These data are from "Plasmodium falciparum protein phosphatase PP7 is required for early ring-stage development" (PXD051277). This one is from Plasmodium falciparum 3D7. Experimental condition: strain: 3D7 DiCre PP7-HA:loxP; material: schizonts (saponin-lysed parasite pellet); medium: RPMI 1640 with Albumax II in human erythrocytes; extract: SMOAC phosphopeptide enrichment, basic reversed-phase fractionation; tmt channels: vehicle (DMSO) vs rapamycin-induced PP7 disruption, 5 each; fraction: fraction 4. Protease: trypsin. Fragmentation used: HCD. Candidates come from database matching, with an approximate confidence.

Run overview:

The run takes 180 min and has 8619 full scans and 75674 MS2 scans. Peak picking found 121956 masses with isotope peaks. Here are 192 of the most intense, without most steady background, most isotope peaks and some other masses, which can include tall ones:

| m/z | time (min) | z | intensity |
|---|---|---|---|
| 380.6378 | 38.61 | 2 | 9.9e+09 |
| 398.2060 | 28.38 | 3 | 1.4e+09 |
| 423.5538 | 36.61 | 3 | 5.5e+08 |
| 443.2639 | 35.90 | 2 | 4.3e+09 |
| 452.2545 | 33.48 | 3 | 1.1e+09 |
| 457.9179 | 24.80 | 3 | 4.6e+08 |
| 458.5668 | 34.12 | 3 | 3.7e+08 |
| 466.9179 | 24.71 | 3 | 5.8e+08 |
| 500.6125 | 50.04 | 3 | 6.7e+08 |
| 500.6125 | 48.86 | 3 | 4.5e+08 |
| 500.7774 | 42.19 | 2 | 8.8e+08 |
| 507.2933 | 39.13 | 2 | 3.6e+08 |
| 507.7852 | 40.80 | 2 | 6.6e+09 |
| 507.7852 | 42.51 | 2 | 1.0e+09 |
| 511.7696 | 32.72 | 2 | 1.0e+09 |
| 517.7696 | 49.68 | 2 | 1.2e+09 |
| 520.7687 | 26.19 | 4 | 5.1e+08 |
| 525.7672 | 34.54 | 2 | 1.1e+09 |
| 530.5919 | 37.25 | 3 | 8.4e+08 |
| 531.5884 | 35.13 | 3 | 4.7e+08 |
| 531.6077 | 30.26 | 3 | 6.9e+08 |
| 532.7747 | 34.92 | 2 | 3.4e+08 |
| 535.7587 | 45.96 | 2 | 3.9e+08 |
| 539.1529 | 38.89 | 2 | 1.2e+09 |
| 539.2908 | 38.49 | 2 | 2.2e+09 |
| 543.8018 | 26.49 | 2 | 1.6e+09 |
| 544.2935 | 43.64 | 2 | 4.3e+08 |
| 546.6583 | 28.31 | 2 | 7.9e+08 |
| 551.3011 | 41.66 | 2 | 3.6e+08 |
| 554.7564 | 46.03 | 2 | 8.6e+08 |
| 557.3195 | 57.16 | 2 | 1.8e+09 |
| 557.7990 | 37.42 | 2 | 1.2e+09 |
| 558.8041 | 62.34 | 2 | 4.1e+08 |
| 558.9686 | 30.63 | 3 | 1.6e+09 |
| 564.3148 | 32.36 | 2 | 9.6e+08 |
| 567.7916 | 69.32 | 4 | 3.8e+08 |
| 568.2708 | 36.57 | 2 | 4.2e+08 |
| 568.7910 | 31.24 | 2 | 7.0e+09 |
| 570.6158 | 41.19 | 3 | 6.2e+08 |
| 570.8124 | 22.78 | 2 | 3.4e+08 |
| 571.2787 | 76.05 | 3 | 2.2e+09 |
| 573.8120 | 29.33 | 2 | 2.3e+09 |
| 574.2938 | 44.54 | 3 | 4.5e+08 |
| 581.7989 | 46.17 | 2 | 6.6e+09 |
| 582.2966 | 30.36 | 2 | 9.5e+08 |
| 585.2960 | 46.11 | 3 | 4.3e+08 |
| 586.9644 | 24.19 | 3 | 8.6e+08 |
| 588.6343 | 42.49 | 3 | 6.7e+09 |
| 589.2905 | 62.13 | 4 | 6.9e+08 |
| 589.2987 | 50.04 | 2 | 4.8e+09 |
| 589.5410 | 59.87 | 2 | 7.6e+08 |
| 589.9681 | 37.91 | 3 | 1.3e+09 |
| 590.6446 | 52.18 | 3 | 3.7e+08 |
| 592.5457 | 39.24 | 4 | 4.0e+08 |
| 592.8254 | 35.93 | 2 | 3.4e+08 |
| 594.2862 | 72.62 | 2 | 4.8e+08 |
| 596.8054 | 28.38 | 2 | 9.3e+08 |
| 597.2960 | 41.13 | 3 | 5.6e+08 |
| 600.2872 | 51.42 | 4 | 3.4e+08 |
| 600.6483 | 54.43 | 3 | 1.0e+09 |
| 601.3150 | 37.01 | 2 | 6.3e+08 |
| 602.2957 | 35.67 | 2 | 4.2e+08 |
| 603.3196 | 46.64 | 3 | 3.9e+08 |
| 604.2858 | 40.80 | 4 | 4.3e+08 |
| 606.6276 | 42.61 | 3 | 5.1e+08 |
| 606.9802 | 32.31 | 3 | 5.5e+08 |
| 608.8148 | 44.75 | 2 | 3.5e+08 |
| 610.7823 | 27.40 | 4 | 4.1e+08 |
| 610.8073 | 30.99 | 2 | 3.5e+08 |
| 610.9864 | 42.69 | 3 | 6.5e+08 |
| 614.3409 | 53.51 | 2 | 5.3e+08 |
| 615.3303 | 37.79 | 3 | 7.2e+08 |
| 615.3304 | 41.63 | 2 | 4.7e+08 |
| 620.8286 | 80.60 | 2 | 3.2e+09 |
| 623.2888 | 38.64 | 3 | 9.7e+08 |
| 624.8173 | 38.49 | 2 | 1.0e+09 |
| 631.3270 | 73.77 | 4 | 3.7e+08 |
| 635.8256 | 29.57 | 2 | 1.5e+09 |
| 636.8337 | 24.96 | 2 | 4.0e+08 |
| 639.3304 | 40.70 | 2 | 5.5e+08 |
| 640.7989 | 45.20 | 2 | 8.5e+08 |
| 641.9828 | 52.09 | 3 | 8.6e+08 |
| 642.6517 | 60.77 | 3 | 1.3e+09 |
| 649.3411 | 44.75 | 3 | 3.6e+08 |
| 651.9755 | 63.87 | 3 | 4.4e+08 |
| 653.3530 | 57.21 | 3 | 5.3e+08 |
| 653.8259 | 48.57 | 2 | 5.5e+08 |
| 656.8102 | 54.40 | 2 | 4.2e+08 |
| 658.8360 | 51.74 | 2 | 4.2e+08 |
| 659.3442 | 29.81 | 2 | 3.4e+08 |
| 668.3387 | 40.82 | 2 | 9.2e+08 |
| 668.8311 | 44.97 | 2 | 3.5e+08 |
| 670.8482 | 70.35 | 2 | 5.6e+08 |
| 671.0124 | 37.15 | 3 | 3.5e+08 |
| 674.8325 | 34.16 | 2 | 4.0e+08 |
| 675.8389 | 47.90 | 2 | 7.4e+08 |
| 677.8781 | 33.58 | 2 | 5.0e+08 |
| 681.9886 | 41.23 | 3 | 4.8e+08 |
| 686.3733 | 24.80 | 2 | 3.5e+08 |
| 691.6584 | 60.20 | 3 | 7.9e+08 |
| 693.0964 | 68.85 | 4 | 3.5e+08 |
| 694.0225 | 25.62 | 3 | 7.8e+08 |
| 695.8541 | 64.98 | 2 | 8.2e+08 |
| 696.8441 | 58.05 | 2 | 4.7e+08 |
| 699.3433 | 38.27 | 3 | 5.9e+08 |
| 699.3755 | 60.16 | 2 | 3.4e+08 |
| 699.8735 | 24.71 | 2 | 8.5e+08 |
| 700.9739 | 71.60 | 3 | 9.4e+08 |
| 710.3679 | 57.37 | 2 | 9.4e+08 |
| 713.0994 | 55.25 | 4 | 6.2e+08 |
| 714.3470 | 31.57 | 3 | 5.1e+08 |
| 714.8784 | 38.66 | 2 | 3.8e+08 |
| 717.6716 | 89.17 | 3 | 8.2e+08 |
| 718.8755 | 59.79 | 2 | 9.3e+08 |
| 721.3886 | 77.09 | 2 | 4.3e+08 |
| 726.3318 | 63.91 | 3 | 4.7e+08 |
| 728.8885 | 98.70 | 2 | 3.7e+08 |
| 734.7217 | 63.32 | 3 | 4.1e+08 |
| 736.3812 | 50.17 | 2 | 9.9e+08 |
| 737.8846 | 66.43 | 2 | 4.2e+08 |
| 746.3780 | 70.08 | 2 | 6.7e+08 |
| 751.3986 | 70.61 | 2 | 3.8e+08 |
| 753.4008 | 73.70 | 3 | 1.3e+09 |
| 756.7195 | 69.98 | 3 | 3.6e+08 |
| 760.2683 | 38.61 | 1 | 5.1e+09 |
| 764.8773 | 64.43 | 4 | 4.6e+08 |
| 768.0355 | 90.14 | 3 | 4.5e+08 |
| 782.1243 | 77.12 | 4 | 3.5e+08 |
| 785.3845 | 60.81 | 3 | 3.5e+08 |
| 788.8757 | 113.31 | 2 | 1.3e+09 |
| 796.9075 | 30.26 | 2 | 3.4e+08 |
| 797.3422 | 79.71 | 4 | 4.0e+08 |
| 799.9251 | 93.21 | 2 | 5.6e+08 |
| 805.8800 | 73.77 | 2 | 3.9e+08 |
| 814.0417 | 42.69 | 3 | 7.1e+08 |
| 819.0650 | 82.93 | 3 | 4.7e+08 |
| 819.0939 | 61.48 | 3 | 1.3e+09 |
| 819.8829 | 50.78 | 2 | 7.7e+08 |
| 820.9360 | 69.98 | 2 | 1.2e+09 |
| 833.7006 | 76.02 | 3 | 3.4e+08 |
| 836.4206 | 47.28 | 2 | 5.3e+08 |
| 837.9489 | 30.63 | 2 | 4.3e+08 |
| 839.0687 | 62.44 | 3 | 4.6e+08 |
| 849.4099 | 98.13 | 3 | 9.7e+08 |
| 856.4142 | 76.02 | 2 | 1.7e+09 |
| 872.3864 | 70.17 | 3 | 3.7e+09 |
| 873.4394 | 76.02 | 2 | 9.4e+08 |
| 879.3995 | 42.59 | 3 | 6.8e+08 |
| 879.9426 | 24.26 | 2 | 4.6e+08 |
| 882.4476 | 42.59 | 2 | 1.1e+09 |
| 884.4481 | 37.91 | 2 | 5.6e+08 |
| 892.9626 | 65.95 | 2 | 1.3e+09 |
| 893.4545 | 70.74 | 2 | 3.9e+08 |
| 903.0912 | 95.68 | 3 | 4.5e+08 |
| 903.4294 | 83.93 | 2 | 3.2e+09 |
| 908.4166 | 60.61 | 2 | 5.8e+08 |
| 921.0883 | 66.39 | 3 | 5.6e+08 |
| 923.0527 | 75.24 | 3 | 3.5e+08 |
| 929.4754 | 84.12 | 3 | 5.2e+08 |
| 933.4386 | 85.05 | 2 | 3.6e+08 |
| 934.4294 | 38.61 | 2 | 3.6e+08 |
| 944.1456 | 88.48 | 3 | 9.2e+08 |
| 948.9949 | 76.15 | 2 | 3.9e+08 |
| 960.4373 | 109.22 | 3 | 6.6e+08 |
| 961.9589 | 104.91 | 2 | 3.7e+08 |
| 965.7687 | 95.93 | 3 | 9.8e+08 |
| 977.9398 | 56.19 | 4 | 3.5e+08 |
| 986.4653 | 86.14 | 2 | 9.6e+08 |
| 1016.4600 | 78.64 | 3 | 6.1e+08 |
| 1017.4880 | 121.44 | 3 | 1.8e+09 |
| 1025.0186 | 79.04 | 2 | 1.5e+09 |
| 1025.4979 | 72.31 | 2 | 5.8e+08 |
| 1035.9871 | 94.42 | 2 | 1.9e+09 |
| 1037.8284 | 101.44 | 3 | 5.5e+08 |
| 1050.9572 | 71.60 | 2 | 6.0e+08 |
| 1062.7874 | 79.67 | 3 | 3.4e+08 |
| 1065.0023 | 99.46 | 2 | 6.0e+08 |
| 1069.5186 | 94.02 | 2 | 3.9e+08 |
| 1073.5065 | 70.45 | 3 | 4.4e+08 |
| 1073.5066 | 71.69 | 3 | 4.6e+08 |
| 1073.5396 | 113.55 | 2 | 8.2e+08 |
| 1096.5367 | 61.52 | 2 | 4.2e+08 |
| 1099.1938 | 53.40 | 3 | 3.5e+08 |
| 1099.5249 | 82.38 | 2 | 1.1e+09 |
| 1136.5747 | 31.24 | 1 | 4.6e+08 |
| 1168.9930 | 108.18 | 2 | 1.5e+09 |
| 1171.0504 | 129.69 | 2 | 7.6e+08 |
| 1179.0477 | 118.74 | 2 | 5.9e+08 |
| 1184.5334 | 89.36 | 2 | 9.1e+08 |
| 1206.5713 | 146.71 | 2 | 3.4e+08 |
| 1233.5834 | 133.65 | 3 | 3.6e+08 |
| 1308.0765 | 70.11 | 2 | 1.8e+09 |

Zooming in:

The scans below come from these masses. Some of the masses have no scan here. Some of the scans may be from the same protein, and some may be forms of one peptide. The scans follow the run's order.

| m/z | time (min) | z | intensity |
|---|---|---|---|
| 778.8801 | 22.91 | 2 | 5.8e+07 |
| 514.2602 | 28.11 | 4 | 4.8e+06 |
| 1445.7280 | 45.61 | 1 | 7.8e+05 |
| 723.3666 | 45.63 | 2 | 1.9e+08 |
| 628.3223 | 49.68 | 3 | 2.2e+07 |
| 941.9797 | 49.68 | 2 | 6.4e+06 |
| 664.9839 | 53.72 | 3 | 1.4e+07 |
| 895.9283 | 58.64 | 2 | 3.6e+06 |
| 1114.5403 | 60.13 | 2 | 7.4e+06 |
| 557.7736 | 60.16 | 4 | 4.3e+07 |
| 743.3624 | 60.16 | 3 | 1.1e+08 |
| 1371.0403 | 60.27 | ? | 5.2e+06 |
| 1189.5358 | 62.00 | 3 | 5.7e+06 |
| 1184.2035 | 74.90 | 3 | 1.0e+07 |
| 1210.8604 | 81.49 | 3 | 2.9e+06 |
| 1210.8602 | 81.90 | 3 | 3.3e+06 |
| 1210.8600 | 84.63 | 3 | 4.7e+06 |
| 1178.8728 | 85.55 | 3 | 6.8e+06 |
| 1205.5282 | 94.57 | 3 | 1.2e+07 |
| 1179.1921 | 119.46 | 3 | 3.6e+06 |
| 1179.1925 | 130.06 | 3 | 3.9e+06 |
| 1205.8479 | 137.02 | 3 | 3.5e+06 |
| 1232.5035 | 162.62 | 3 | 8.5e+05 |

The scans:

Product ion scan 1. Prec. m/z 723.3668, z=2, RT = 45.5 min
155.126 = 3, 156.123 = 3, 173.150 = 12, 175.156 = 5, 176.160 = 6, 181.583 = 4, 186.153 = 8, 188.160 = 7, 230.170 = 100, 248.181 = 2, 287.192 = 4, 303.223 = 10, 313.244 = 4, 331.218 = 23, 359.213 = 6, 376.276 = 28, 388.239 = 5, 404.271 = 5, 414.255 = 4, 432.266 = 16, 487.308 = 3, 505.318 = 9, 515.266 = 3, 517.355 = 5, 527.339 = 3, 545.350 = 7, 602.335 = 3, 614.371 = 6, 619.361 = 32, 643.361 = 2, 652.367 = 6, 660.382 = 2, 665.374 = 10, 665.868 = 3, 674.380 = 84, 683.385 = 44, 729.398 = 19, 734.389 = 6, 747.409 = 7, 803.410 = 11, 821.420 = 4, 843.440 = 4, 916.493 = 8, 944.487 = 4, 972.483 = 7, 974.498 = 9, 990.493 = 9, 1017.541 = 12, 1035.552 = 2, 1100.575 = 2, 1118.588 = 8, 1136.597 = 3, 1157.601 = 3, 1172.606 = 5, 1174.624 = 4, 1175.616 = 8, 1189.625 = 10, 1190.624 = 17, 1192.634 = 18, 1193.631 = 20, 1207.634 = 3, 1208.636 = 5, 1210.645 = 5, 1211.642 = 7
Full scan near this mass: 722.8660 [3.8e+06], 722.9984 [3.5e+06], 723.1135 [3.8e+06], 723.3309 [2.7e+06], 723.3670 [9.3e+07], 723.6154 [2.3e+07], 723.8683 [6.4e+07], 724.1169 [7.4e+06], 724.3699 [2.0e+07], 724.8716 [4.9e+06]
Peak assignments: 230.170 -> whole tag, 303.223 -> a1, 331.218 -> b1, 376.276 -> y1, 404.271 -> a2, 414.255 -> b2-18, 432.266 -> b2, 487.308 -> y2-18, 505.318 -> y2, 517.355 -> a3, 527.339 -> b3-18, 545.350 -> b3, 602.335 -> y3-17, 614.371 -> b4-98, 619.361 -> y3, 674.380 -> p-98^2+, 729.398 -> b5-98, 734.389 -> y4, 803.410 -> y5-98, 843.440 -> b6-98, 916.493 -> y6-98, 972.483 -> b7-98, 1017.541 -> y7-98
Call: (tmt)-TTLS(ph)DNEK(tmt)
Estimated probability: 99%
Source protein: J domain-containing protein (PF3D7_1142100, Q8IHU4)

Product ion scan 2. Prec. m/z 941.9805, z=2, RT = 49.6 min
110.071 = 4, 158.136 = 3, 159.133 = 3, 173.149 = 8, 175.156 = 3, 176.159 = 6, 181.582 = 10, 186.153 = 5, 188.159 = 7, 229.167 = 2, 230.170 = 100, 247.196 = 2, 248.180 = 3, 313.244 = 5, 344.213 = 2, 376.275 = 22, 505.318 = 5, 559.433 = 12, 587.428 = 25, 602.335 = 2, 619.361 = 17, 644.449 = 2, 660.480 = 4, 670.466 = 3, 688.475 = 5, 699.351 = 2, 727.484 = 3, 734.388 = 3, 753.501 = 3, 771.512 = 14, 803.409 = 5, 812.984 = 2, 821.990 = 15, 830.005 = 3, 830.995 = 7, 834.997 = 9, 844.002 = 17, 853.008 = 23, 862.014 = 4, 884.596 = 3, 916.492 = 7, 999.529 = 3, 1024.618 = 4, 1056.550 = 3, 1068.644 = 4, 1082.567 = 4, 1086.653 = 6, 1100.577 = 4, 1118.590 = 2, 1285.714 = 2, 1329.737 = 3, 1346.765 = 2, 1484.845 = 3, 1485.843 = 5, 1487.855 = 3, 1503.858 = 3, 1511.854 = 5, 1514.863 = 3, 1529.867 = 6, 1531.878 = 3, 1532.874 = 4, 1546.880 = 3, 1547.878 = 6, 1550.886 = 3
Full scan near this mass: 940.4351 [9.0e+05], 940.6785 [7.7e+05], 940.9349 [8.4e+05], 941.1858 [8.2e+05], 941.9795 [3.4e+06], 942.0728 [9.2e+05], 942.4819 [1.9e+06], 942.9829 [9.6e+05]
Compared with scan 1, this peptide measures about 437.23 Da heavier. Shared peaks include that scan's y1, y2, y3 and y4.
Peak assignments: 230.170 -> whole tag, 376.275 -> y1, 505.318 -> y2, 559.433 -> a1, 587.428 -> b1, 602.335 -> y3-17, 619.361 -> y3, 660.480 -> a2, 670.466 -> b2-18, 688.475 -> b2, 734.388 -> y4, 771.512 -> b3-98, 803.409 -> y5-98, 884.596 -> b4-98, 916.492 -> y6-98
Call: (tmt)-K(tmt)TT(ph)LS(ph)DNEK(tmt)
Estimated probability: 95%
Source protein: J domain-containing protein (PF3D7_1142100, Q8IHU4)

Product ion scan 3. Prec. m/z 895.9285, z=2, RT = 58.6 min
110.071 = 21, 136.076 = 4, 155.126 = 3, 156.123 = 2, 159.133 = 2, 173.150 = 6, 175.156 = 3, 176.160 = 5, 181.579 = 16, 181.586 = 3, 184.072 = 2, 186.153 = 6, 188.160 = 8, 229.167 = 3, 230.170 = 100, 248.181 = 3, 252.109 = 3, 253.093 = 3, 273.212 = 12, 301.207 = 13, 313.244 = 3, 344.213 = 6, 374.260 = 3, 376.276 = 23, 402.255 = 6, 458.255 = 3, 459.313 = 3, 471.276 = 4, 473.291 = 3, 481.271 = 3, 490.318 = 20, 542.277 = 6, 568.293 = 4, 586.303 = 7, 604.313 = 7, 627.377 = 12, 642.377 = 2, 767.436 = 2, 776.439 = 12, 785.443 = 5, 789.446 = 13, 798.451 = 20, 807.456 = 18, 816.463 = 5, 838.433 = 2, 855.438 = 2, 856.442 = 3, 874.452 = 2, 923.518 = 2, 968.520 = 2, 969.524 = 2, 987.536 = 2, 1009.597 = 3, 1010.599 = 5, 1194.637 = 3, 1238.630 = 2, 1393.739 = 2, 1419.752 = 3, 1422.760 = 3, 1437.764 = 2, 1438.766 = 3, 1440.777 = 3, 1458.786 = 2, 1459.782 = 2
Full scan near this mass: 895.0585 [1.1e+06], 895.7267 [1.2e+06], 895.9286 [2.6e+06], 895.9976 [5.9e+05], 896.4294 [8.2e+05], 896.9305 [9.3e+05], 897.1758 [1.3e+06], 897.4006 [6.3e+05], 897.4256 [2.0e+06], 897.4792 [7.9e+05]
Peak assignments: 110.071 -> H immonium, 230.170 -> whole tag, 273.212 -> a1, 301.207 -> b1, 374.260 -> a2, 376.276 -> y1, 402.255 -> b2, 471.276 -> b3-98, 473.291 -> y2-17, 490.318 -> y2, 586.303 -> b4-98, 627.377 -> y3, 1009.597 -> y7-98
Call: (tmt)-ATS(ph)DLS(ph)SIHNK(tmt)
Estimated probability: 40%
Other possibilities: (tmt)-ATSDLS(ph)S(ph)IHNK(tmt) - 30%; (tmt)-ATS(ph)DLSS(ph)IHNK(tmt) - 30%
Localization is not certain.
Source protein: J domain-containing protein (PF3D7_1142100, Q8IHU4)

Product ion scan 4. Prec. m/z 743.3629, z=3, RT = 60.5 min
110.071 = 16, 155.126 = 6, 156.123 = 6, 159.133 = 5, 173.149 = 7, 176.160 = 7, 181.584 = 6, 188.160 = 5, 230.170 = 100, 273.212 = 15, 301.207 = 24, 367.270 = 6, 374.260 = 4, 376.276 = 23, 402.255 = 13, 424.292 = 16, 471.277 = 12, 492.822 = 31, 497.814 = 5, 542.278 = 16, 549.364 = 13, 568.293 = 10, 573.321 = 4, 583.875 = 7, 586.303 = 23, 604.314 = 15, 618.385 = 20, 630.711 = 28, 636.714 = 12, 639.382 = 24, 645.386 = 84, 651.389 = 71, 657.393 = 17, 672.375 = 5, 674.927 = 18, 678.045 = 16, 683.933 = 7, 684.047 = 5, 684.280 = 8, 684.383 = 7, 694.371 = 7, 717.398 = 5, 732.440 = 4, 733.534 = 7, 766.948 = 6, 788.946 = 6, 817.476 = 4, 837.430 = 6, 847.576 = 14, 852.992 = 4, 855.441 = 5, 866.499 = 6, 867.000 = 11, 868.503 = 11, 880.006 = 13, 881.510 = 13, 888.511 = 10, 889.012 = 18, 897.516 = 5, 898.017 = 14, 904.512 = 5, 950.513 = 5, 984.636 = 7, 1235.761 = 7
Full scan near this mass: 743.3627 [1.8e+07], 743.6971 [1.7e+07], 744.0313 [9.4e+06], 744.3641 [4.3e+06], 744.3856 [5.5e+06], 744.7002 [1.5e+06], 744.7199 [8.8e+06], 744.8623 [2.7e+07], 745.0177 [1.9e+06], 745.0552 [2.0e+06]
Peak assignments: 110.071 -> H immonium, 230.170 -> whole tag, 273.212 -> a1, 301.207 -> b1, 367.270 -> y2^2+, 374.260 -> a2, 376.276 -> y1, 402.255 -> b2, 424.292 -> y3^2+, 471.277 -> b3-98, 492.822 -> y4^2+, 549.364 -> y5^2+, 583.875 -> y6-98^2+, 586.303 -> b4-98, 684.280 -> b4, 733.534 -> y2, 847.576 -> y3, 984.636 -> y4
Call: (tmt)-ATS(ph)DLS(ph)S(ph)IHNK(tmt)K(tmt)
Estimated probability: 95%
Source protein: J domain-containing protein (PF3D7_1142100, Q8IHU4)

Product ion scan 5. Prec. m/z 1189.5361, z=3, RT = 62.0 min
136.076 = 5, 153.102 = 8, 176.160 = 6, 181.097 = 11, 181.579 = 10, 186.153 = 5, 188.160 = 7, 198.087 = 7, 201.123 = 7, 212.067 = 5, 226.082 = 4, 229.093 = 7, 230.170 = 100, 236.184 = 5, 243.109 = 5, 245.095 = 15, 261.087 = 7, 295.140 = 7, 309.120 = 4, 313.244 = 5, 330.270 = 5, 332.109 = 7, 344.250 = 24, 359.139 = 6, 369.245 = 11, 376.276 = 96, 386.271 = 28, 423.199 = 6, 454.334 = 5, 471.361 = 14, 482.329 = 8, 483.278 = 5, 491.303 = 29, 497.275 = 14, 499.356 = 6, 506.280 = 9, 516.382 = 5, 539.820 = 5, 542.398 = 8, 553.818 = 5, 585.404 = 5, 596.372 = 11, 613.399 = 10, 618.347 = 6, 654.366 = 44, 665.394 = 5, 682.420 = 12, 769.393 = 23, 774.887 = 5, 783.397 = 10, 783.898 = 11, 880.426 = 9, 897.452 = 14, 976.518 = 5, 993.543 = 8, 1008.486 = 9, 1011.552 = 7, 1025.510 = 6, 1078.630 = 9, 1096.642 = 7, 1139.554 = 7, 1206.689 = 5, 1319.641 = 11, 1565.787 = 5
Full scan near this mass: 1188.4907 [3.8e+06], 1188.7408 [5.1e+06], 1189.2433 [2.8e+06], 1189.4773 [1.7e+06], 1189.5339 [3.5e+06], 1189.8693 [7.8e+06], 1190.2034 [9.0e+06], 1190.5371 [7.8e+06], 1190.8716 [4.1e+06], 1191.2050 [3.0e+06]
Peak assignments: 136.076 -> Y immonium, 229.093 -> int NN, 230.170 -> whole tag, 243.109 -> int NQ, 245.095 -> int PM(ox), 359.139 -> int PM(ox)N, 376.276 -> y1, 386.271 -> b1, 471.361 -> a2, 482.329 -> b2-17, 491.303 -> y2, 499.356 -> b2, 585.404 -> a3, 596.372 -> b3-17, 613.399 -> b3, 654.366 -> y3, 682.420 -> b4-18, 769.393 -> y4, 880.426 -> y5-17, 897.452 -> y5, 1008.486 -> y6-17, 1011.552 -> b7-64, 1025.510 -> y6, 1139.554 -> y7, 1319.641 -> y9-64
Call: (tmt)-RINSM(ox)NNLQS(ph)EDLNNDPM(ox)NQQDYDK(tmt)
Estimated probability: 70%
Other possibilities: (tmt)-RINS(ph)M(ox)NNLQSEDLNNDPM(ox)NQQDYDK(tmt) - 20%
Localization is not certain.
Source protein: J domain-containing protein (PF3D7_1142100, Q8IHU4)

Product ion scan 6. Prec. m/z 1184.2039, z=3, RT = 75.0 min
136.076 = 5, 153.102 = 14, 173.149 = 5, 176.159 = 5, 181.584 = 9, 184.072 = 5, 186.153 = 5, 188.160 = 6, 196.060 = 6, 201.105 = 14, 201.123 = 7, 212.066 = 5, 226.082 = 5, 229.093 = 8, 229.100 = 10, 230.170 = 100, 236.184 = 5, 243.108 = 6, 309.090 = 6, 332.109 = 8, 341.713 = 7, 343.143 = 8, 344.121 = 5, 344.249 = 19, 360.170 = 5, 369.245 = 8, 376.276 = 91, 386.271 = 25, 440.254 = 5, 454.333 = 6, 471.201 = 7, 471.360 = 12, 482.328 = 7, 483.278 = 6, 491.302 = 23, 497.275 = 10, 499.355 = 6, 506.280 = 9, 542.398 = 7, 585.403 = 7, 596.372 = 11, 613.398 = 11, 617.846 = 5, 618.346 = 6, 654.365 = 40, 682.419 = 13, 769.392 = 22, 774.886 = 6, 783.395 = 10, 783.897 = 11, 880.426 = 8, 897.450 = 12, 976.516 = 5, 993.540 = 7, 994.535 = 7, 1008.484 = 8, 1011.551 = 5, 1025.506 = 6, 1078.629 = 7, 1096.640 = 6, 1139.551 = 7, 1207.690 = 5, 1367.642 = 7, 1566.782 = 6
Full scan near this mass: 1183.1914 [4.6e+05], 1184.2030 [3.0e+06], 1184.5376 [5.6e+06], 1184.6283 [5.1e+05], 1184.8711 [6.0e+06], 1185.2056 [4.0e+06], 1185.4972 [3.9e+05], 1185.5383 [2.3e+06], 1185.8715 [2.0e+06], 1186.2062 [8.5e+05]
Peak assignments: 136.076 -> Y immonium, 201.105 -> int PM-28, 229.093 -> int NN, 229.100 -> int PM, 230.170 -> whole tag, 243.108 -> int NQ, 332.109 -> int SED, 341.713 -> b4-98^2+, 343.143 -> int PMN, 344.121 -> int NND, 376.276 -> y1, 386.271 -> b1, 471.201 -> int PMNQ, 471.360 -> a2, 482.328 -> b2-17, 491.302 -> y2, 499.355 -> b2, 585.403 -> a3, 596.372 -> b3-17, 613.398 -> b3, 654.365 -> y3, 682.419 -> b4-98, 769.392 -> y4, 880.426 -> y5-17, 897.450 -> y5, 1008.484 -> y6-17, 1025.506 -> y6, 1139.551 -> y7, 1367.642 -> y9
Call: (tmt)-RINS(ph)M(ox)NNLQSEDLNNDPMNQQDYDK(tmt)
Estimated probability: 70%
Other possibilities: (tmt)-RINSM(ox)NNLQS(ph)EDLNNDPMNQQDYDK(tmt) - 20%; (tmt)-RINS(ph)MNNLQSEDLNNDPM(ox)NQQDYDK(tmt) - 10%
Localization is not certain.
Source protein: J domain-containing protein (PF3D7_1142100, Q8IHU4)

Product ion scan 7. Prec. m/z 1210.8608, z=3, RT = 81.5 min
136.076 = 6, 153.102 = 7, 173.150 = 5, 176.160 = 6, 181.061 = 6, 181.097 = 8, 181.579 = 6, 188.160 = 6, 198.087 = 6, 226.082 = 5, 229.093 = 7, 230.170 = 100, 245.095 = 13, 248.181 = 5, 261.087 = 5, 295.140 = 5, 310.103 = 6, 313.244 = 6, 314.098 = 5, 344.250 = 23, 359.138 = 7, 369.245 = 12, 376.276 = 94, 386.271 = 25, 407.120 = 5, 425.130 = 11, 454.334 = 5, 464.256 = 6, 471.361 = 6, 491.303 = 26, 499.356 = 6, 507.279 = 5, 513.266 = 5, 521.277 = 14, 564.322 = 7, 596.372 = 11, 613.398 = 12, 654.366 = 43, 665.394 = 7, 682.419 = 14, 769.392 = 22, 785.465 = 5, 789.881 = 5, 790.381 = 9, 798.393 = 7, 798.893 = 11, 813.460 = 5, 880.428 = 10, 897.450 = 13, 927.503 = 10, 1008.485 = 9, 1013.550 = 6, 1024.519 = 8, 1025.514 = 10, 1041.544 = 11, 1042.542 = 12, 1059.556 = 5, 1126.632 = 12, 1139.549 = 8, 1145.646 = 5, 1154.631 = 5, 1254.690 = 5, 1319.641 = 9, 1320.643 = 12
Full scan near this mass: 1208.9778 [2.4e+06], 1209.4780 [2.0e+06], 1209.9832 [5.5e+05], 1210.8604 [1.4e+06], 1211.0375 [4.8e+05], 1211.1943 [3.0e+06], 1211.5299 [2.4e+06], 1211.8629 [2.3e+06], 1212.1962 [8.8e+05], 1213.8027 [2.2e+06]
Peak assignments: 136.076 -> Y immonium, 229.093 -> int NN, 230.170 -> whole tag, 245.095 -> int PM(ox), 359.138 -> int PM(ox)N, 376.276 -> y1, 386.271 -> b1, 464.256 -> b6-98^2+, 471.361 -> a2, 491.303 -> y2, 499.356 -> b2, 521.277 -> b7-98^2+, 596.372 -> b3-17, 613.398 -> b3, 654.366 -> y3, 682.419 -> b4-98, 769.392 -> y4, 813.460 -> b5-98, 880.428 -> y5-17, 897.450 -> y5, 927.503 -> b6-98, 1008.485 -> y6-17, 1025.514 -> y6, 1041.544 -> b7-98, 1042.542 -> b7-98 isotope, 1139.549 -> y7, 1154.631 -> b8-98, 1319.641 -> y9-64, 1320.643 -> y9-64 isotope
Call: (tmt)-RINS(ph)MNNLQS(ph)EDLNNDPM(ox)NQQDYDK(tmt)
Estimated probability: 99%
Source protein: J domain-containing protein (PF3D7_1142100, Q8IHU4)

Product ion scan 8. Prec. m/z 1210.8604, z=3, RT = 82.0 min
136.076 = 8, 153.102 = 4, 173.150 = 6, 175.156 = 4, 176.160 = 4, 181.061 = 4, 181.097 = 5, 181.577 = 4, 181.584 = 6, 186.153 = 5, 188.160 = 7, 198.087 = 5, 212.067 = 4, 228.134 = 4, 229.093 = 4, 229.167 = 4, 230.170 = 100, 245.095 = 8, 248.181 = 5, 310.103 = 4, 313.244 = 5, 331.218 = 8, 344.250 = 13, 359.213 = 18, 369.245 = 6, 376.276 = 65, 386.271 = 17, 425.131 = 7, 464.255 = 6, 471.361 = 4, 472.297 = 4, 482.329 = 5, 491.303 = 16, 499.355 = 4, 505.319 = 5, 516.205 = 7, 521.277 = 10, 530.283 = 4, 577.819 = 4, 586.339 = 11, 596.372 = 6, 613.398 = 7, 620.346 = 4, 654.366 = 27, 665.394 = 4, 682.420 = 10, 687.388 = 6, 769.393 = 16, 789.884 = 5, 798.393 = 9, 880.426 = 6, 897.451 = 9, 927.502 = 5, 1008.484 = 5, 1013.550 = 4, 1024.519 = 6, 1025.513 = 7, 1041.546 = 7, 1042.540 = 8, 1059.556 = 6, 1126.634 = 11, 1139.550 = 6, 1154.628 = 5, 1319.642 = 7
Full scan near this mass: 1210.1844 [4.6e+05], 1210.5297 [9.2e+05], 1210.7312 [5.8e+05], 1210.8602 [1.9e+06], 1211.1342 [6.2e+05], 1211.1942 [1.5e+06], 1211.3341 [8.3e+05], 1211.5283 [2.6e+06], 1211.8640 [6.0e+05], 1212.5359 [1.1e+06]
Same precursor as scan 7. Shared peaks include that scan's b3, y1, y2, y3, y4, y5, y6 and y7.
Peak assignments: 136.076 -> Y immonium, 228.134 -> int IN, 229.093 -> int NN, 230.170 -> whole tag, 245.095 -> int PM(ox), 376.276 -> y1, 386.271 -> b1, 464.255 -> b6-98^2+, 471.361 -> a2, 482.329 -> b2-17, 491.303 -> y2, 499.355 -> b2, 521.277 -> b7-98^2+, 577.819 -> b8-98^2+, 596.372 -> b3-17, 613.398 -> b3, 654.366 -> y3, 682.420 -> b4-98, 769.393 -> y4, 880.426 -> y5-17, 897.451 -> y5, 927.502 -> b6-98, 1008.484 -> y6-17, 1025.513 -> y6, 1041.546 -> b7-98, 1042.540 -> b7-98 isotope, 1139.550 -> y7, 1154.628 -> b8-98, 1319.642 -> y9-64
Call: (tmt)-RINS(ph)MNNLQS(ph)EDLNNDPM(ox)NQQDYDK(tmt)
Estimated probability: 99%
Source protein: J domain-containing protein (PF3D7_1142100, Q8IHU4)

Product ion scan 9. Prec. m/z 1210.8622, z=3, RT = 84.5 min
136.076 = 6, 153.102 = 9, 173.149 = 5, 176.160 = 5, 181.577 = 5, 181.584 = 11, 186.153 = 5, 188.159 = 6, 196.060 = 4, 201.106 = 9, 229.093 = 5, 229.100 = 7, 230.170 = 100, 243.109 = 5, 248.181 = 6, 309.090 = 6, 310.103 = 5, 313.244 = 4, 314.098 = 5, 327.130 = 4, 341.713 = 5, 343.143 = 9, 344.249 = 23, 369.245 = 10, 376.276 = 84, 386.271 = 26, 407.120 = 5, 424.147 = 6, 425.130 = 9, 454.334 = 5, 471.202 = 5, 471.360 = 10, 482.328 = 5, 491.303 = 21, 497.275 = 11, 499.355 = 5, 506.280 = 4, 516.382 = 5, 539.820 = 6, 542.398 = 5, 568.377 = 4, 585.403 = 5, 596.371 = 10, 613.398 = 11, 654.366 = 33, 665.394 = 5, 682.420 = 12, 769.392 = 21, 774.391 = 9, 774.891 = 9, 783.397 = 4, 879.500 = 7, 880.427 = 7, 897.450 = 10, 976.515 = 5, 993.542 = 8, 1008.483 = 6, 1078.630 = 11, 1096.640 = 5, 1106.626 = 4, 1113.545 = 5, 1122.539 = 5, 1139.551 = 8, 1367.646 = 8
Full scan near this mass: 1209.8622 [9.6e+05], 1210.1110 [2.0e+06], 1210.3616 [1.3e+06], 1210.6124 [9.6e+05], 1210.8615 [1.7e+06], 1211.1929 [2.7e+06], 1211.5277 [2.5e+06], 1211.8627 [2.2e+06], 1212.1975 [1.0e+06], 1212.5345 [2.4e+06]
The same precursor as scan 7, but 3 min later. A modification may sit on another residue here, which would move the fragments between the two sites. Shared peaks include scan 7's b2, b3, y1, y2, y3, y4, y5 and y7.
Peak assignments: 136.076 -> Y immonium, 201.106 -> int PM-28, 229.093 -> int NN, 229.100 -> int PM, 230.170 -> whole tag, 243.109 -> int NQ, 327.130 -> int NDP, 341.713 -> b4-98^2+, 343.143 -> int PMN, 376.276 -> y1, 386.271 -> b1, 471.202 -> int PMNQ, 471.360 -> a2, 482.328 -> b2-17, 491.303 -> y2, 499.355 -> b2, 585.403 -> a3, 596.371 -> b3-17, 613.398 -> b3, 654.366 -> y3, 682.420 -> b4-98, 769.392 -> y4, 880.427 -> y5-17, 897.450 -> y5, 1008.483 -> y6-17, 1139.551 -> y7, 1367.646 -> y9
Call: (tmt)-RINS(ph)M(ox)NNLQS(ph)EDLNNDPMNQQDYDK(tmt)
Estimated probability: 85%
Source protein: J domain-containing protein (PF3D7_1142100, Q8IHU4)

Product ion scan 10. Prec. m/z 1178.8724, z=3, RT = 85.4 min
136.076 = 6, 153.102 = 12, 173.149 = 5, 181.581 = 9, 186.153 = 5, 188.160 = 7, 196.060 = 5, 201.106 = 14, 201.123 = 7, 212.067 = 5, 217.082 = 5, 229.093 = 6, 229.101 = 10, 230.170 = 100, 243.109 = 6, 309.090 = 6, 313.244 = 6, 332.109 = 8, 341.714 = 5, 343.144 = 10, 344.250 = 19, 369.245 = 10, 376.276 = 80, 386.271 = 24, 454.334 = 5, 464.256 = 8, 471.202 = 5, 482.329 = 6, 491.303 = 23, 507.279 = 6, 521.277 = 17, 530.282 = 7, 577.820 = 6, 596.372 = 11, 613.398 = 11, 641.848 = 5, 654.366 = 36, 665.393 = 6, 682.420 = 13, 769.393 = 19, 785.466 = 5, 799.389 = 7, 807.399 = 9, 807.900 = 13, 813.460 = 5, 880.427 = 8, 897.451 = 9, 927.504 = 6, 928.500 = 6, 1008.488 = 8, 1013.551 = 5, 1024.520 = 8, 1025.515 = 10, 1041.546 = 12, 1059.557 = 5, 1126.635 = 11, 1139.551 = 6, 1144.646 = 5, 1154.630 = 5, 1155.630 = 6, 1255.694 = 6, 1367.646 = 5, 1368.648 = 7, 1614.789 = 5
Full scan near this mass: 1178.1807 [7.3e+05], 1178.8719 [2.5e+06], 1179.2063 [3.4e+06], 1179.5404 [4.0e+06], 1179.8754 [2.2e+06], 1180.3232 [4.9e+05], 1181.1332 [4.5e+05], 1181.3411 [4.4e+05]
Relative to scan 8, the neutral mass is about 95.96 Da lighter. The peaks in common include scan 8's b3, y1, y2, y3, y4, y5, y6 and y7.
Peak assignments: 136.076 -> Y immonium, 201.106 -> int PM-28, 217.082 -> int SE, 229.093 -> int NN, 229.101 -> int PM, 230.170 -> whole tag, 243.109 -> int NQ, 332.109 -> int SED, 341.714 -> b4-98^2+, 343.144 -> int PMN, 376.276 -> y1, 386.271 -> b1, 464.256 -> b6-98^2+, 471.202 -> int PMNQ, 482.329 -> b2-17, 491.303 -> y2, 521.277 -> b7-98^2+, 577.820 -> b8-98^2+, 596.372 -> b3-17, 613.398 -> b3, 641.848 -> b9-98^2+, 654.366 -> y3, 682.420 -> b4-98, 769.393 -> y4, 807.399 -> b12-98^2+, 807.900 -> b12-98^2+ isotope, 813.460 -> b5-98, 880.427 -> y5-17, 897.451 -> y5, 927.504 -> b6-98, 928.500 -> b6-98 isotope, 1008.488 -> y6-17, 1025.515 -> y6, 1041.546 -> b7-98, 1139.551 -> y7, 1154.630 -> b8-98, 1155.630 -> b8-98 isotope, 1367.646 -> y9, 1368.648 -> y9 isotope
Call: (tmt)-RINS(ph)MNNLQSEDLNNDPMNQQDYDK(tmt)
Estimated probability: 99%
Source protein: J domain-containing protein (PF3D7_1142100, Q8IHU4)

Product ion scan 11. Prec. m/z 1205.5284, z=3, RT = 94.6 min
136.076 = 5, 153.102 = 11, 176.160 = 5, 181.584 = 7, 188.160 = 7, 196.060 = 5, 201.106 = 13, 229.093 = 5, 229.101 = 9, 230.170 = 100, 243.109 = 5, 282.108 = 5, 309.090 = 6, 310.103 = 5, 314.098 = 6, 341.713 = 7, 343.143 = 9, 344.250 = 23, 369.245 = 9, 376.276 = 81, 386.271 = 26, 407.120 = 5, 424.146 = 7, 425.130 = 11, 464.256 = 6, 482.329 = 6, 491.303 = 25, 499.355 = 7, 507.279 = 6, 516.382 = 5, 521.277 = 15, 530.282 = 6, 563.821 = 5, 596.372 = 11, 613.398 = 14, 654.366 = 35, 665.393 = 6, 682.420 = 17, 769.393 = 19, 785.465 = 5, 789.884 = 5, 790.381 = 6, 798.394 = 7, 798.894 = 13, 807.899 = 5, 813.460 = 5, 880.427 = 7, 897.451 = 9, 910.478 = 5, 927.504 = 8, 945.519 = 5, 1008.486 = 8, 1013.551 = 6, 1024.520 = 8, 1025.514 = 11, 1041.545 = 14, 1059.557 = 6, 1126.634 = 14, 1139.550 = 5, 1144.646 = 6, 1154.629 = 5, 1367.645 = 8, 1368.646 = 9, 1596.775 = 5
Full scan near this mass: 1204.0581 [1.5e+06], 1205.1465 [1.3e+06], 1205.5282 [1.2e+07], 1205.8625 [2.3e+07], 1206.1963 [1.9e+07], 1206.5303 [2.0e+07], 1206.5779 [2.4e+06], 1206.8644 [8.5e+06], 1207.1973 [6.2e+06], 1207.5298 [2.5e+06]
Relative to scan 10, the neutral mass is about 79.97 Da heavier. Recurring here: scan 10's y1, y2, y3, y4, y5, y6, y7 and y9.
Peak assignments: 136.076 -> Y immonium, 201.106 -> int PM-28, 229.093 -> int NN, 229.101 -> int PM, 230.170 -> whole tag, 243.109 -> int NQ, 341.713 -> b4-98^2+, 343.143 -> int PMN, 376.276 -> y1, 386.271 -> b1, 464.256 -> b6-98^2+, 482.329 -> b2-17, 491.303 -> y2, 499.355 -> b2, 521.277 -> b7-98^2+, 596.372 -> b3-17, 613.398 -> b3, 654.366 -> y3, 682.420 -> b4-98, 769.393 -> y4, 813.460 -> b5-98, 880.427 -> y5-17, 897.451 -> y5, 927.504 -> b6-98, 1008.486 -> y6-17, 1025.514 -> y6, 1041.545 -> b7-98, 1139.550 -> y7, 1154.629 -> b8-98, 1367.645 -> y9, 1368.646 -> y9 isotope
Call: (tmt)-RINS(ph)MNNLQS(ph)EDLNNDPMNQQDYDK(tmt)
Estimated probability: 99%
Source protein: J domain-containing protein (PF3D7_1142100, Q8IHU4)

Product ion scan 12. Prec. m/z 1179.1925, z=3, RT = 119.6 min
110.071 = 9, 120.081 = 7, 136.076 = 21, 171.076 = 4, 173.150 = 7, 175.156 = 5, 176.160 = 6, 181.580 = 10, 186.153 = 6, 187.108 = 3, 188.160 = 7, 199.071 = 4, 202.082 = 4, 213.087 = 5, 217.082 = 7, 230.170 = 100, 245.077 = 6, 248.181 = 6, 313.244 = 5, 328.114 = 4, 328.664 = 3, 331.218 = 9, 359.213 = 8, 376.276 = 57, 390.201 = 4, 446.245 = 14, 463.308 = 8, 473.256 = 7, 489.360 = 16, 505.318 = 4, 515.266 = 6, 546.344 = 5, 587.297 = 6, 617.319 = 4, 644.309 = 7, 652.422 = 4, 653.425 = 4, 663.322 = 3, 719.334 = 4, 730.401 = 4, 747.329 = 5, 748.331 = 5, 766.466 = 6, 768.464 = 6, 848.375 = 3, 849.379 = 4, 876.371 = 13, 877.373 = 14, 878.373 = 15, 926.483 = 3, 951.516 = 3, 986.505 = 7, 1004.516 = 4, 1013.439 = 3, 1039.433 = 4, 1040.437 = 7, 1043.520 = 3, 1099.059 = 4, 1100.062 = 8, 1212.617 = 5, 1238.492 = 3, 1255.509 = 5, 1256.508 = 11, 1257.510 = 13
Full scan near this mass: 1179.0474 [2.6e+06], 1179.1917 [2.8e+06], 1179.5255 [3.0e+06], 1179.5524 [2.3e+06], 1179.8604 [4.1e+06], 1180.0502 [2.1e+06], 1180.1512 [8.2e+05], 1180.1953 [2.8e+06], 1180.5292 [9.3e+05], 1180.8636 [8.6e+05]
Peak assignments: 120.081 -> F immonium, 136.076 -> Y immonium, 230.170 -> whole tag, 331.218 -> a1, 359.213 -> b1, 376.276 -> y1, 473.256 -> b2, 489.360 -> y2, 587.297 -> b3, 652.422 -> y3, 719.334 -> a4, 747.329 -> b4, 766.466 -> y4, 848.375 -> a5, 876.371 -> b5, 877.373 -> b5 isotope, 878.373 -> b5 2nd isotope, 1039.433 -> b6, 1238.492 -> b8-17, 1255.509 -> b8
Call: (tmt)-ENNC(cam)EYTDVDETSNVFNNLS(ph)DNYIK(tmt)
Estimated probability: 65%
Other possibilities: (tmt)-ENNC(cam)EYTDVDETS(ph)NVFNNLSDNYIK(tmt) - 15%; (tmt)-ENNC(cam)EYTDVDET(ph)SNVFNNLSDNYIK(tmt) - 10%
Localization is not certain.
Source protein: J domain-containing protein (PF3D7_1142100, Q8IHU4)

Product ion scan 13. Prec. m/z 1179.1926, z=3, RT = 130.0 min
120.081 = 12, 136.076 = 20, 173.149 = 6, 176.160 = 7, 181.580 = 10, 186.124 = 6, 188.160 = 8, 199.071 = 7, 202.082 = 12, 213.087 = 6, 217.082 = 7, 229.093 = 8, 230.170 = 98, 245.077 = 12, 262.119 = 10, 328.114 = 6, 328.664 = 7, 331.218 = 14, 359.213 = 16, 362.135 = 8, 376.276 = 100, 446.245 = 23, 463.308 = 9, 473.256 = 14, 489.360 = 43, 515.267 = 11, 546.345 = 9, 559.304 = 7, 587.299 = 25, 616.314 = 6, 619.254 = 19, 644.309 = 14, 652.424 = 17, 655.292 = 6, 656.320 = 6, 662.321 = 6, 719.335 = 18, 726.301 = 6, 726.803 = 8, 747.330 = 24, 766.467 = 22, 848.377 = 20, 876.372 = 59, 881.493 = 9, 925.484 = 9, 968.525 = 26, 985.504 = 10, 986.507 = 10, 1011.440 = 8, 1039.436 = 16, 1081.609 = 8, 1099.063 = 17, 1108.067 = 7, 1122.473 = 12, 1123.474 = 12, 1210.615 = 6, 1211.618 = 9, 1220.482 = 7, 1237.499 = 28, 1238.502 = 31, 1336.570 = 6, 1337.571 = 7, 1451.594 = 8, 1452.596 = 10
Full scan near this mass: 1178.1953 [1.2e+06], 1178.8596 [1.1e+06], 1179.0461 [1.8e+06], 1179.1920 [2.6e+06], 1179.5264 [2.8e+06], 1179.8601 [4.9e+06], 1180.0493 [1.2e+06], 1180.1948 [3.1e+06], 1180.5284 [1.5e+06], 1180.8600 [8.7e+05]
Peak assignments: 120.081 -> F immonium, 136.076 -> Y immonium, 202.082 -> int SN, 217.082 -> int DE-28, 229.093 -> int NN, 230.170 -> whole tag, 245.077 -> int DE, 262.119 -> int FN, 331.218 -> a1, 359.213 -> b1, 376.276 -> y1, 473.256 -> b2, 489.360 -> y2, 559.304 -> a3, 587.299 -> b3, 652.424 -> y3, 719.335 -> a4, 747.330 -> b4, 766.467 -> y4, 848.377 -> a5, 876.372 -> b5, 881.493 -> y5, 968.525 -> y6, 1011.440 -> a6, 1039.436 -> b6, 1081.609 -> y7, 1122.473 -> b7-98, 1123.474 -> b7-98 isotope, 1237.499 -> b8-98, 1238.502 -> b8-98 isotope, 1336.570 -> b9-98, 1337.571 -> b9-98 isotope, 1451.594 -> b10-98, 1452.596 -> b10-98 isotope
Call: (tmt)-ENNC(cam)EYT(ph)DVDETSNVFNNLSDNYIK(tmt)
Estimated probability: 99%
Source protein: J domain-containing protein (PF3D7_1142100, Q8IHU4)

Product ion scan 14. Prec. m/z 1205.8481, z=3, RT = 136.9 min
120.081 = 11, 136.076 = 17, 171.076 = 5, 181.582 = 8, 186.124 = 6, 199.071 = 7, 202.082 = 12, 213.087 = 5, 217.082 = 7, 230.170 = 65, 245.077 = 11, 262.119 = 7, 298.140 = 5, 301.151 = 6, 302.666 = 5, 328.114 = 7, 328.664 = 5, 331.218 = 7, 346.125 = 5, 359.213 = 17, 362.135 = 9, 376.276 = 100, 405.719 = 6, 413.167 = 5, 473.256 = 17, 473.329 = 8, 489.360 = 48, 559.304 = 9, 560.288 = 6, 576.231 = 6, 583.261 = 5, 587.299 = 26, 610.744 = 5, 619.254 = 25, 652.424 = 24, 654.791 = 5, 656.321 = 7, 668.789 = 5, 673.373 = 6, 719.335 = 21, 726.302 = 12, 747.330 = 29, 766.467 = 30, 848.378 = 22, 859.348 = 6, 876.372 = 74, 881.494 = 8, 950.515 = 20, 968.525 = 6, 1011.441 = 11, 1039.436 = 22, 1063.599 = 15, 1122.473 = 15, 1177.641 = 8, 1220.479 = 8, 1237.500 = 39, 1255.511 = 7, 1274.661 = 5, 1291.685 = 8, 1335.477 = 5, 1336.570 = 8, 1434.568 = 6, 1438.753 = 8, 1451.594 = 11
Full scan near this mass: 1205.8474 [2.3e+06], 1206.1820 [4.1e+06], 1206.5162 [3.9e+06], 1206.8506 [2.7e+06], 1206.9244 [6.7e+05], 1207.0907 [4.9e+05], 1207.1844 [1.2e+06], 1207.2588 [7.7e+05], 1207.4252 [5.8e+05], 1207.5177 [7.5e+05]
Against scan 13, this peptide measures about 79.97 Da heavier. Recurring here: scan 13's b4, b5, b6, y1, y2, y3, y4 and y5.
Peak assignments: 120.081 -> F immonium, 136.076 -> Y immonium, 202.082 -> int SN, 217.082 -> int DE-28, 230.170 -> whole tag, 245.077 -> int DE, 262.119 -> int FN, 301.151 -> int SNV, 328.114 -> int DET-18, 331.218 -> a1, 346.125 -> int DET, 359.213 -> b1, 376.276 -> y1, 473.256 -> b2, 489.360 -> y2, 559.304 -> a3, 587.299 -> b3, 652.424 -> y3, 719.335 -> a4, 747.330 -> b4, 766.467 -> y4, 848.378 -> a5, 859.348 -> b5-17, 876.372 -> b5, 881.494 -> y5, 950.515 -> y6-98, 1011.441 -> a6, 1039.436 -> b6, 1063.599 -> y7-98, 1122.473 -> b7-98, 1177.641 -> y8-98, 1237.500 -> b8-98, 1291.685 -> y9-98, 1335.477 -> b8, 1336.570 -> b9-98, 1438.753 -> y10-98, 1451.594 -> b10-98
Call: (tmt)-ENNC(cam)EYT(ph)DVDETSNVFNNLS(ph)DNYIK(tmt)
Estimated probability: 99%
Source protein: J domain-containing protein (PF3D7_1142100, Q8IHU4)

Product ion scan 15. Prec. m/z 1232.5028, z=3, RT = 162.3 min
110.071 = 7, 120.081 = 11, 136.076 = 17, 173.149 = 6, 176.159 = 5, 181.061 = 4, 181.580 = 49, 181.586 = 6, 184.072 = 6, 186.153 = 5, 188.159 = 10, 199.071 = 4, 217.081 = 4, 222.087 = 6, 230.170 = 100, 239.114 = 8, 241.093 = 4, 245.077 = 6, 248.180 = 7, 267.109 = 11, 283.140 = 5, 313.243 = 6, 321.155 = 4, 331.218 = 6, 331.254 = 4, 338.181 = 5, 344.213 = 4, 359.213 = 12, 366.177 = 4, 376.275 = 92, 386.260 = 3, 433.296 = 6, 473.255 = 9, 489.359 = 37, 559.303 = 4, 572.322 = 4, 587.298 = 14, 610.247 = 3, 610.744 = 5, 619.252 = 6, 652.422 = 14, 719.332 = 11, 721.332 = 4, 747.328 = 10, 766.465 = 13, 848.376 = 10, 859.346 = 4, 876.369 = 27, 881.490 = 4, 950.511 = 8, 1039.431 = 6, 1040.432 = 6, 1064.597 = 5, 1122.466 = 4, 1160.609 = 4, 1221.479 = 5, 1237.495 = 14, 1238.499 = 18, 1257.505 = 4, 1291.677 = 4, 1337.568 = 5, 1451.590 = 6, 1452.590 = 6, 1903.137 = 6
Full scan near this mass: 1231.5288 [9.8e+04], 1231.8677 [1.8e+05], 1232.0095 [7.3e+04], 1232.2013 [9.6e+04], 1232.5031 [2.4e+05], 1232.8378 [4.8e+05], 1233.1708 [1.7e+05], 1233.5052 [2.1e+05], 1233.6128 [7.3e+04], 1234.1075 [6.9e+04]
Against scan 14, this peptide measures about 79.96 Da heavier. Recurring here: scan 14's b4, b5, b6, y1, y2, y3, y4 and y5.
Peak assignments: 120.081 -> F immonium, 136.076 -> Y immonium, 217.081 -> int DE-28, 230.170 -> whole tag, 245.077 -> int DE, 331.218 -> a1, 359.213 -> b1, 376.275 -> y1, 473.255 -> b2, 489.359 -> y2, 559.303 -> a3, 587.298 -> b3, 652.422 -> y3, 719.332 -> a4, 747.328 -> b4, 766.465 -> y4, 848.376 -> a5, 859.346 -> b5-17, 876.369 -> b5, 881.490 -> y5, 950.511 -> y6-98, 1039.431 -> b6, 1040.432 -> b6 isotope, 1122.466 -> b7-98, 1237.495 -> b8-98, 1238.499 -> b8-98 isotope, 1291.677 -> y9-98, 1451.590 -> b10-98, 1452.590 -> b10-98 isotope
Call: (tmt)-ENNC(cam)EYT(ph)DVDETS(ph)NVFNNLS(ph)DNYIK(tmt)
Estimated probability: 55%
Other possibilities: (tmt)-ENNC(cam)EYT(ph)DVDET(ph)SNVFNNLS(ph)DNYIK(tmt) - 40%
Localization is not certain.
Source protein: J domain-containing protein (PF3D7_1142100, Q8IHU4)

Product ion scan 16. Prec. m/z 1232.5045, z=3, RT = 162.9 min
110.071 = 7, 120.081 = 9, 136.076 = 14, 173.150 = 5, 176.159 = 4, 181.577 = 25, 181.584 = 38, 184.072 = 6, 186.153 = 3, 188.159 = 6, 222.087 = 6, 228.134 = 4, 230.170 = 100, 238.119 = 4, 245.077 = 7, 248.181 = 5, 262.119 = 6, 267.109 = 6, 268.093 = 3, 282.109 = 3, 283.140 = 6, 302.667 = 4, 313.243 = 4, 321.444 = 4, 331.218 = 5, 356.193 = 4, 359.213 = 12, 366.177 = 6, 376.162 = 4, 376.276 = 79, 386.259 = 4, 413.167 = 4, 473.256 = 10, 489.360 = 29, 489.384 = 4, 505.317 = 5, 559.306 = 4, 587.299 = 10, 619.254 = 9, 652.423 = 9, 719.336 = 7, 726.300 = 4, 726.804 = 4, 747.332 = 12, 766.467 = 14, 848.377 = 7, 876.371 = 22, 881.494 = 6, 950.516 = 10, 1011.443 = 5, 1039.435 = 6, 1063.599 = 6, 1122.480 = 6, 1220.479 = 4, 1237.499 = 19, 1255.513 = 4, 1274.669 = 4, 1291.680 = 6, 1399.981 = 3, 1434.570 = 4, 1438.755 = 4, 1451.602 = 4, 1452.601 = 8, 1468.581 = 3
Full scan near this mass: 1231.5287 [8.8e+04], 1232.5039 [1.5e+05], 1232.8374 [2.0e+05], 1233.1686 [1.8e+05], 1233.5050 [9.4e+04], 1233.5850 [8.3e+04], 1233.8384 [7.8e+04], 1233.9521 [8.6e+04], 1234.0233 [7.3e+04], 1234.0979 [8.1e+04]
Compared with scan 14, the neutral mass is about 79.97 Da heavier. The peaks in common include that scan's b4, b5, b6, y1, y2, y3, y4 and y5.
Peak assignments: 120.081 -> F immonium, 136.076 -> Y immonium, 228.134 -> int NL, 230.170 -> whole tag, 245.077 -> int DE, 262.119 -> int FN, 331.218 -> a1, 359.213 -> b1, 376.162 -> int FNN, 376.276 -> y1, 473.256 -> b2, 489.360 -> y2, 559.306 -> a3, 587.299 -> b3, 652.423 -> y3, 719.336 -> a4, 747.332 -> b4, 766.467 -> y4, 848.377 -> a5, 876.371 -> b5, 881.494 -> y5, 950.516 -> y6-98, 1011.443 -> a6, 1039.435 -> b6, 1063.599 -> y7-98, 1122.480 -> b7-98, 1237.499 -> b8-98, 1291.680 -> y9-98, 1438.755 -> y10-98, 1451.602 -> b10-98
Call: (tmt)-ENNC(cam)EYT(ph)DVDETS(ph)NVFNNLS(ph)DNYIK(tmt)
Estimated probability: 55%
Other possibilities: (tmt)-ENNC(cam)EYT(ph)DVDET(ph)SNVFNNLS(ph)DNYIK(tmt) - 40%
Localization is not certain.
Source protein: J domain-containing protein (PF3D7_1142100, Q8IHU4)

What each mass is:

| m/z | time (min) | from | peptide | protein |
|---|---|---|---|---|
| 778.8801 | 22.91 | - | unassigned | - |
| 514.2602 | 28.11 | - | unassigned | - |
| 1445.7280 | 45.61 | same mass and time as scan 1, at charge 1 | (tmt)-TTLS(ph)DNEK(tmt) | J domain-containing protein (Q8IHU4) |
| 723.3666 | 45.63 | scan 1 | (tmt)-TTLS(ph)DNEK(tmt) | J domain-containing protein (Q8IHU4) |
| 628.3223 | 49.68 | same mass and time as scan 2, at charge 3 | (tmt)-K(tmt)TT(ph)LS(ph)DNEK(tmt) | J domain-containing protein (Q8IHU4) |
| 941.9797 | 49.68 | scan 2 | (tmt)-K(tmt)TT(ph)LS(ph)DNEK(tmt) | J domain-containing protein (Q8IHU4) |
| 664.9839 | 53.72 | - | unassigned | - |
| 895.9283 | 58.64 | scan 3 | (tmt)-ATS(ph)DLS(ph)SIHNK(tmt) (site uncertain) | J domain-containing protein (Q8IHU4) |
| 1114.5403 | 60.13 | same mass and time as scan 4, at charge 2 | (tmt)-ATS(ph)DLS(ph)S(ph)IHNK(tmt)K(tmt) | J domain-containing protein (Q8IHU4) |
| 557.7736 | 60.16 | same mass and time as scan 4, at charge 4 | (tmt)-ATS(ph)DLS(ph)S(ph)IHNK(tmt)K(tmt) | J domain-containing protein (Q8IHU4) |
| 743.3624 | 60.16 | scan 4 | (tmt)-ATS(ph)DLS(ph)S(ph)IHNK(tmt)K(tmt) | J domain-containing protein (Q8IHU4) |
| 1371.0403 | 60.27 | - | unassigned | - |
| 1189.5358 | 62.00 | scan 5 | (tmt)-RINSM(ox)NNLQS(ph)EDLNNDPM(ox)NQQDYDK(tmt) (site uncertain) | J domain-containing protein (Q8IHU4) |
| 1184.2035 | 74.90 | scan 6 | (tmt)-RINS(ph)M(ox)NNLQSEDLNNDPMNQQDYDK(tmt) (site uncertain) | J domain-containing protein (Q8IHU4) |
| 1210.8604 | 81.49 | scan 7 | (tmt)-RINS(ph)MNNLQS(ph)EDLNNDPM(ox)NQQDYDK(tmt) | J domain-containing protein (Q8IHU4) |
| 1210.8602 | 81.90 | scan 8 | (tmt)-RINS(ph)MNNLQS(ph)EDLNNDPM(ox)NQQDYDK(tmt) | J domain-containing protein (Q8IHU4) |
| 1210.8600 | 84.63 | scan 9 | (tmt)-RINS(ph)M(ox)NNLQS(ph)EDLNNDPMNQQDYDK(tmt) | J domain-containing protein (Q8IHU4) |
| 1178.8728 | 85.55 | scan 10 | (tmt)-RINS(ph)MNNLQSEDLNNDPMNQQDYDK(tmt) | J domain-containing protein (Q8IHU4) |
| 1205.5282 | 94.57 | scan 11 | (tmt)-RINS(ph)MNNLQS(ph)EDLNNDPMNQQDYDK(tmt) | J domain-containing protein (Q8IHU4) |
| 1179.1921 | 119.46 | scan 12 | (tmt)-ENNC(cam)EYTDVDETSNVFNNLS(ph)DNYIK(tmt) (site uncertain) | J domain-containing protein (Q8IHU4) |
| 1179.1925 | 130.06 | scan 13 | (tmt)-ENNC(cam)EYT(ph)DVDETSNVFNNLSDNYIK(tmt) | J domain-containing protein (Q8IHU4) |
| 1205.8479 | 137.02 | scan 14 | (tmt)-ENNC(cam)EYT(ph)DVDETSNVFNNLS(ph)DNYIK(tmt) | J domain-containing protein (Q8IHU4) |
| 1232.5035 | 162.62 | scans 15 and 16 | (tmt)-ENNC(cam)EYT(ph)DVDETS(ph)NVFNNLS(ph)DNYIK(tmt) (site uncertain) | J domain-containing protein (Q8IHU4) |

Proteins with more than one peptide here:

- Scans 1, 2, 3, 4, 5, 6, 7, 8, 9, 10, 11, 12, 13, 14, 15 and 16: 6 peptides of J domain-containing protein (PF3D7_1142100, Q8IHU4). These scans cover residues 488-512, 527-547 and 569-593 of its 2738 residues.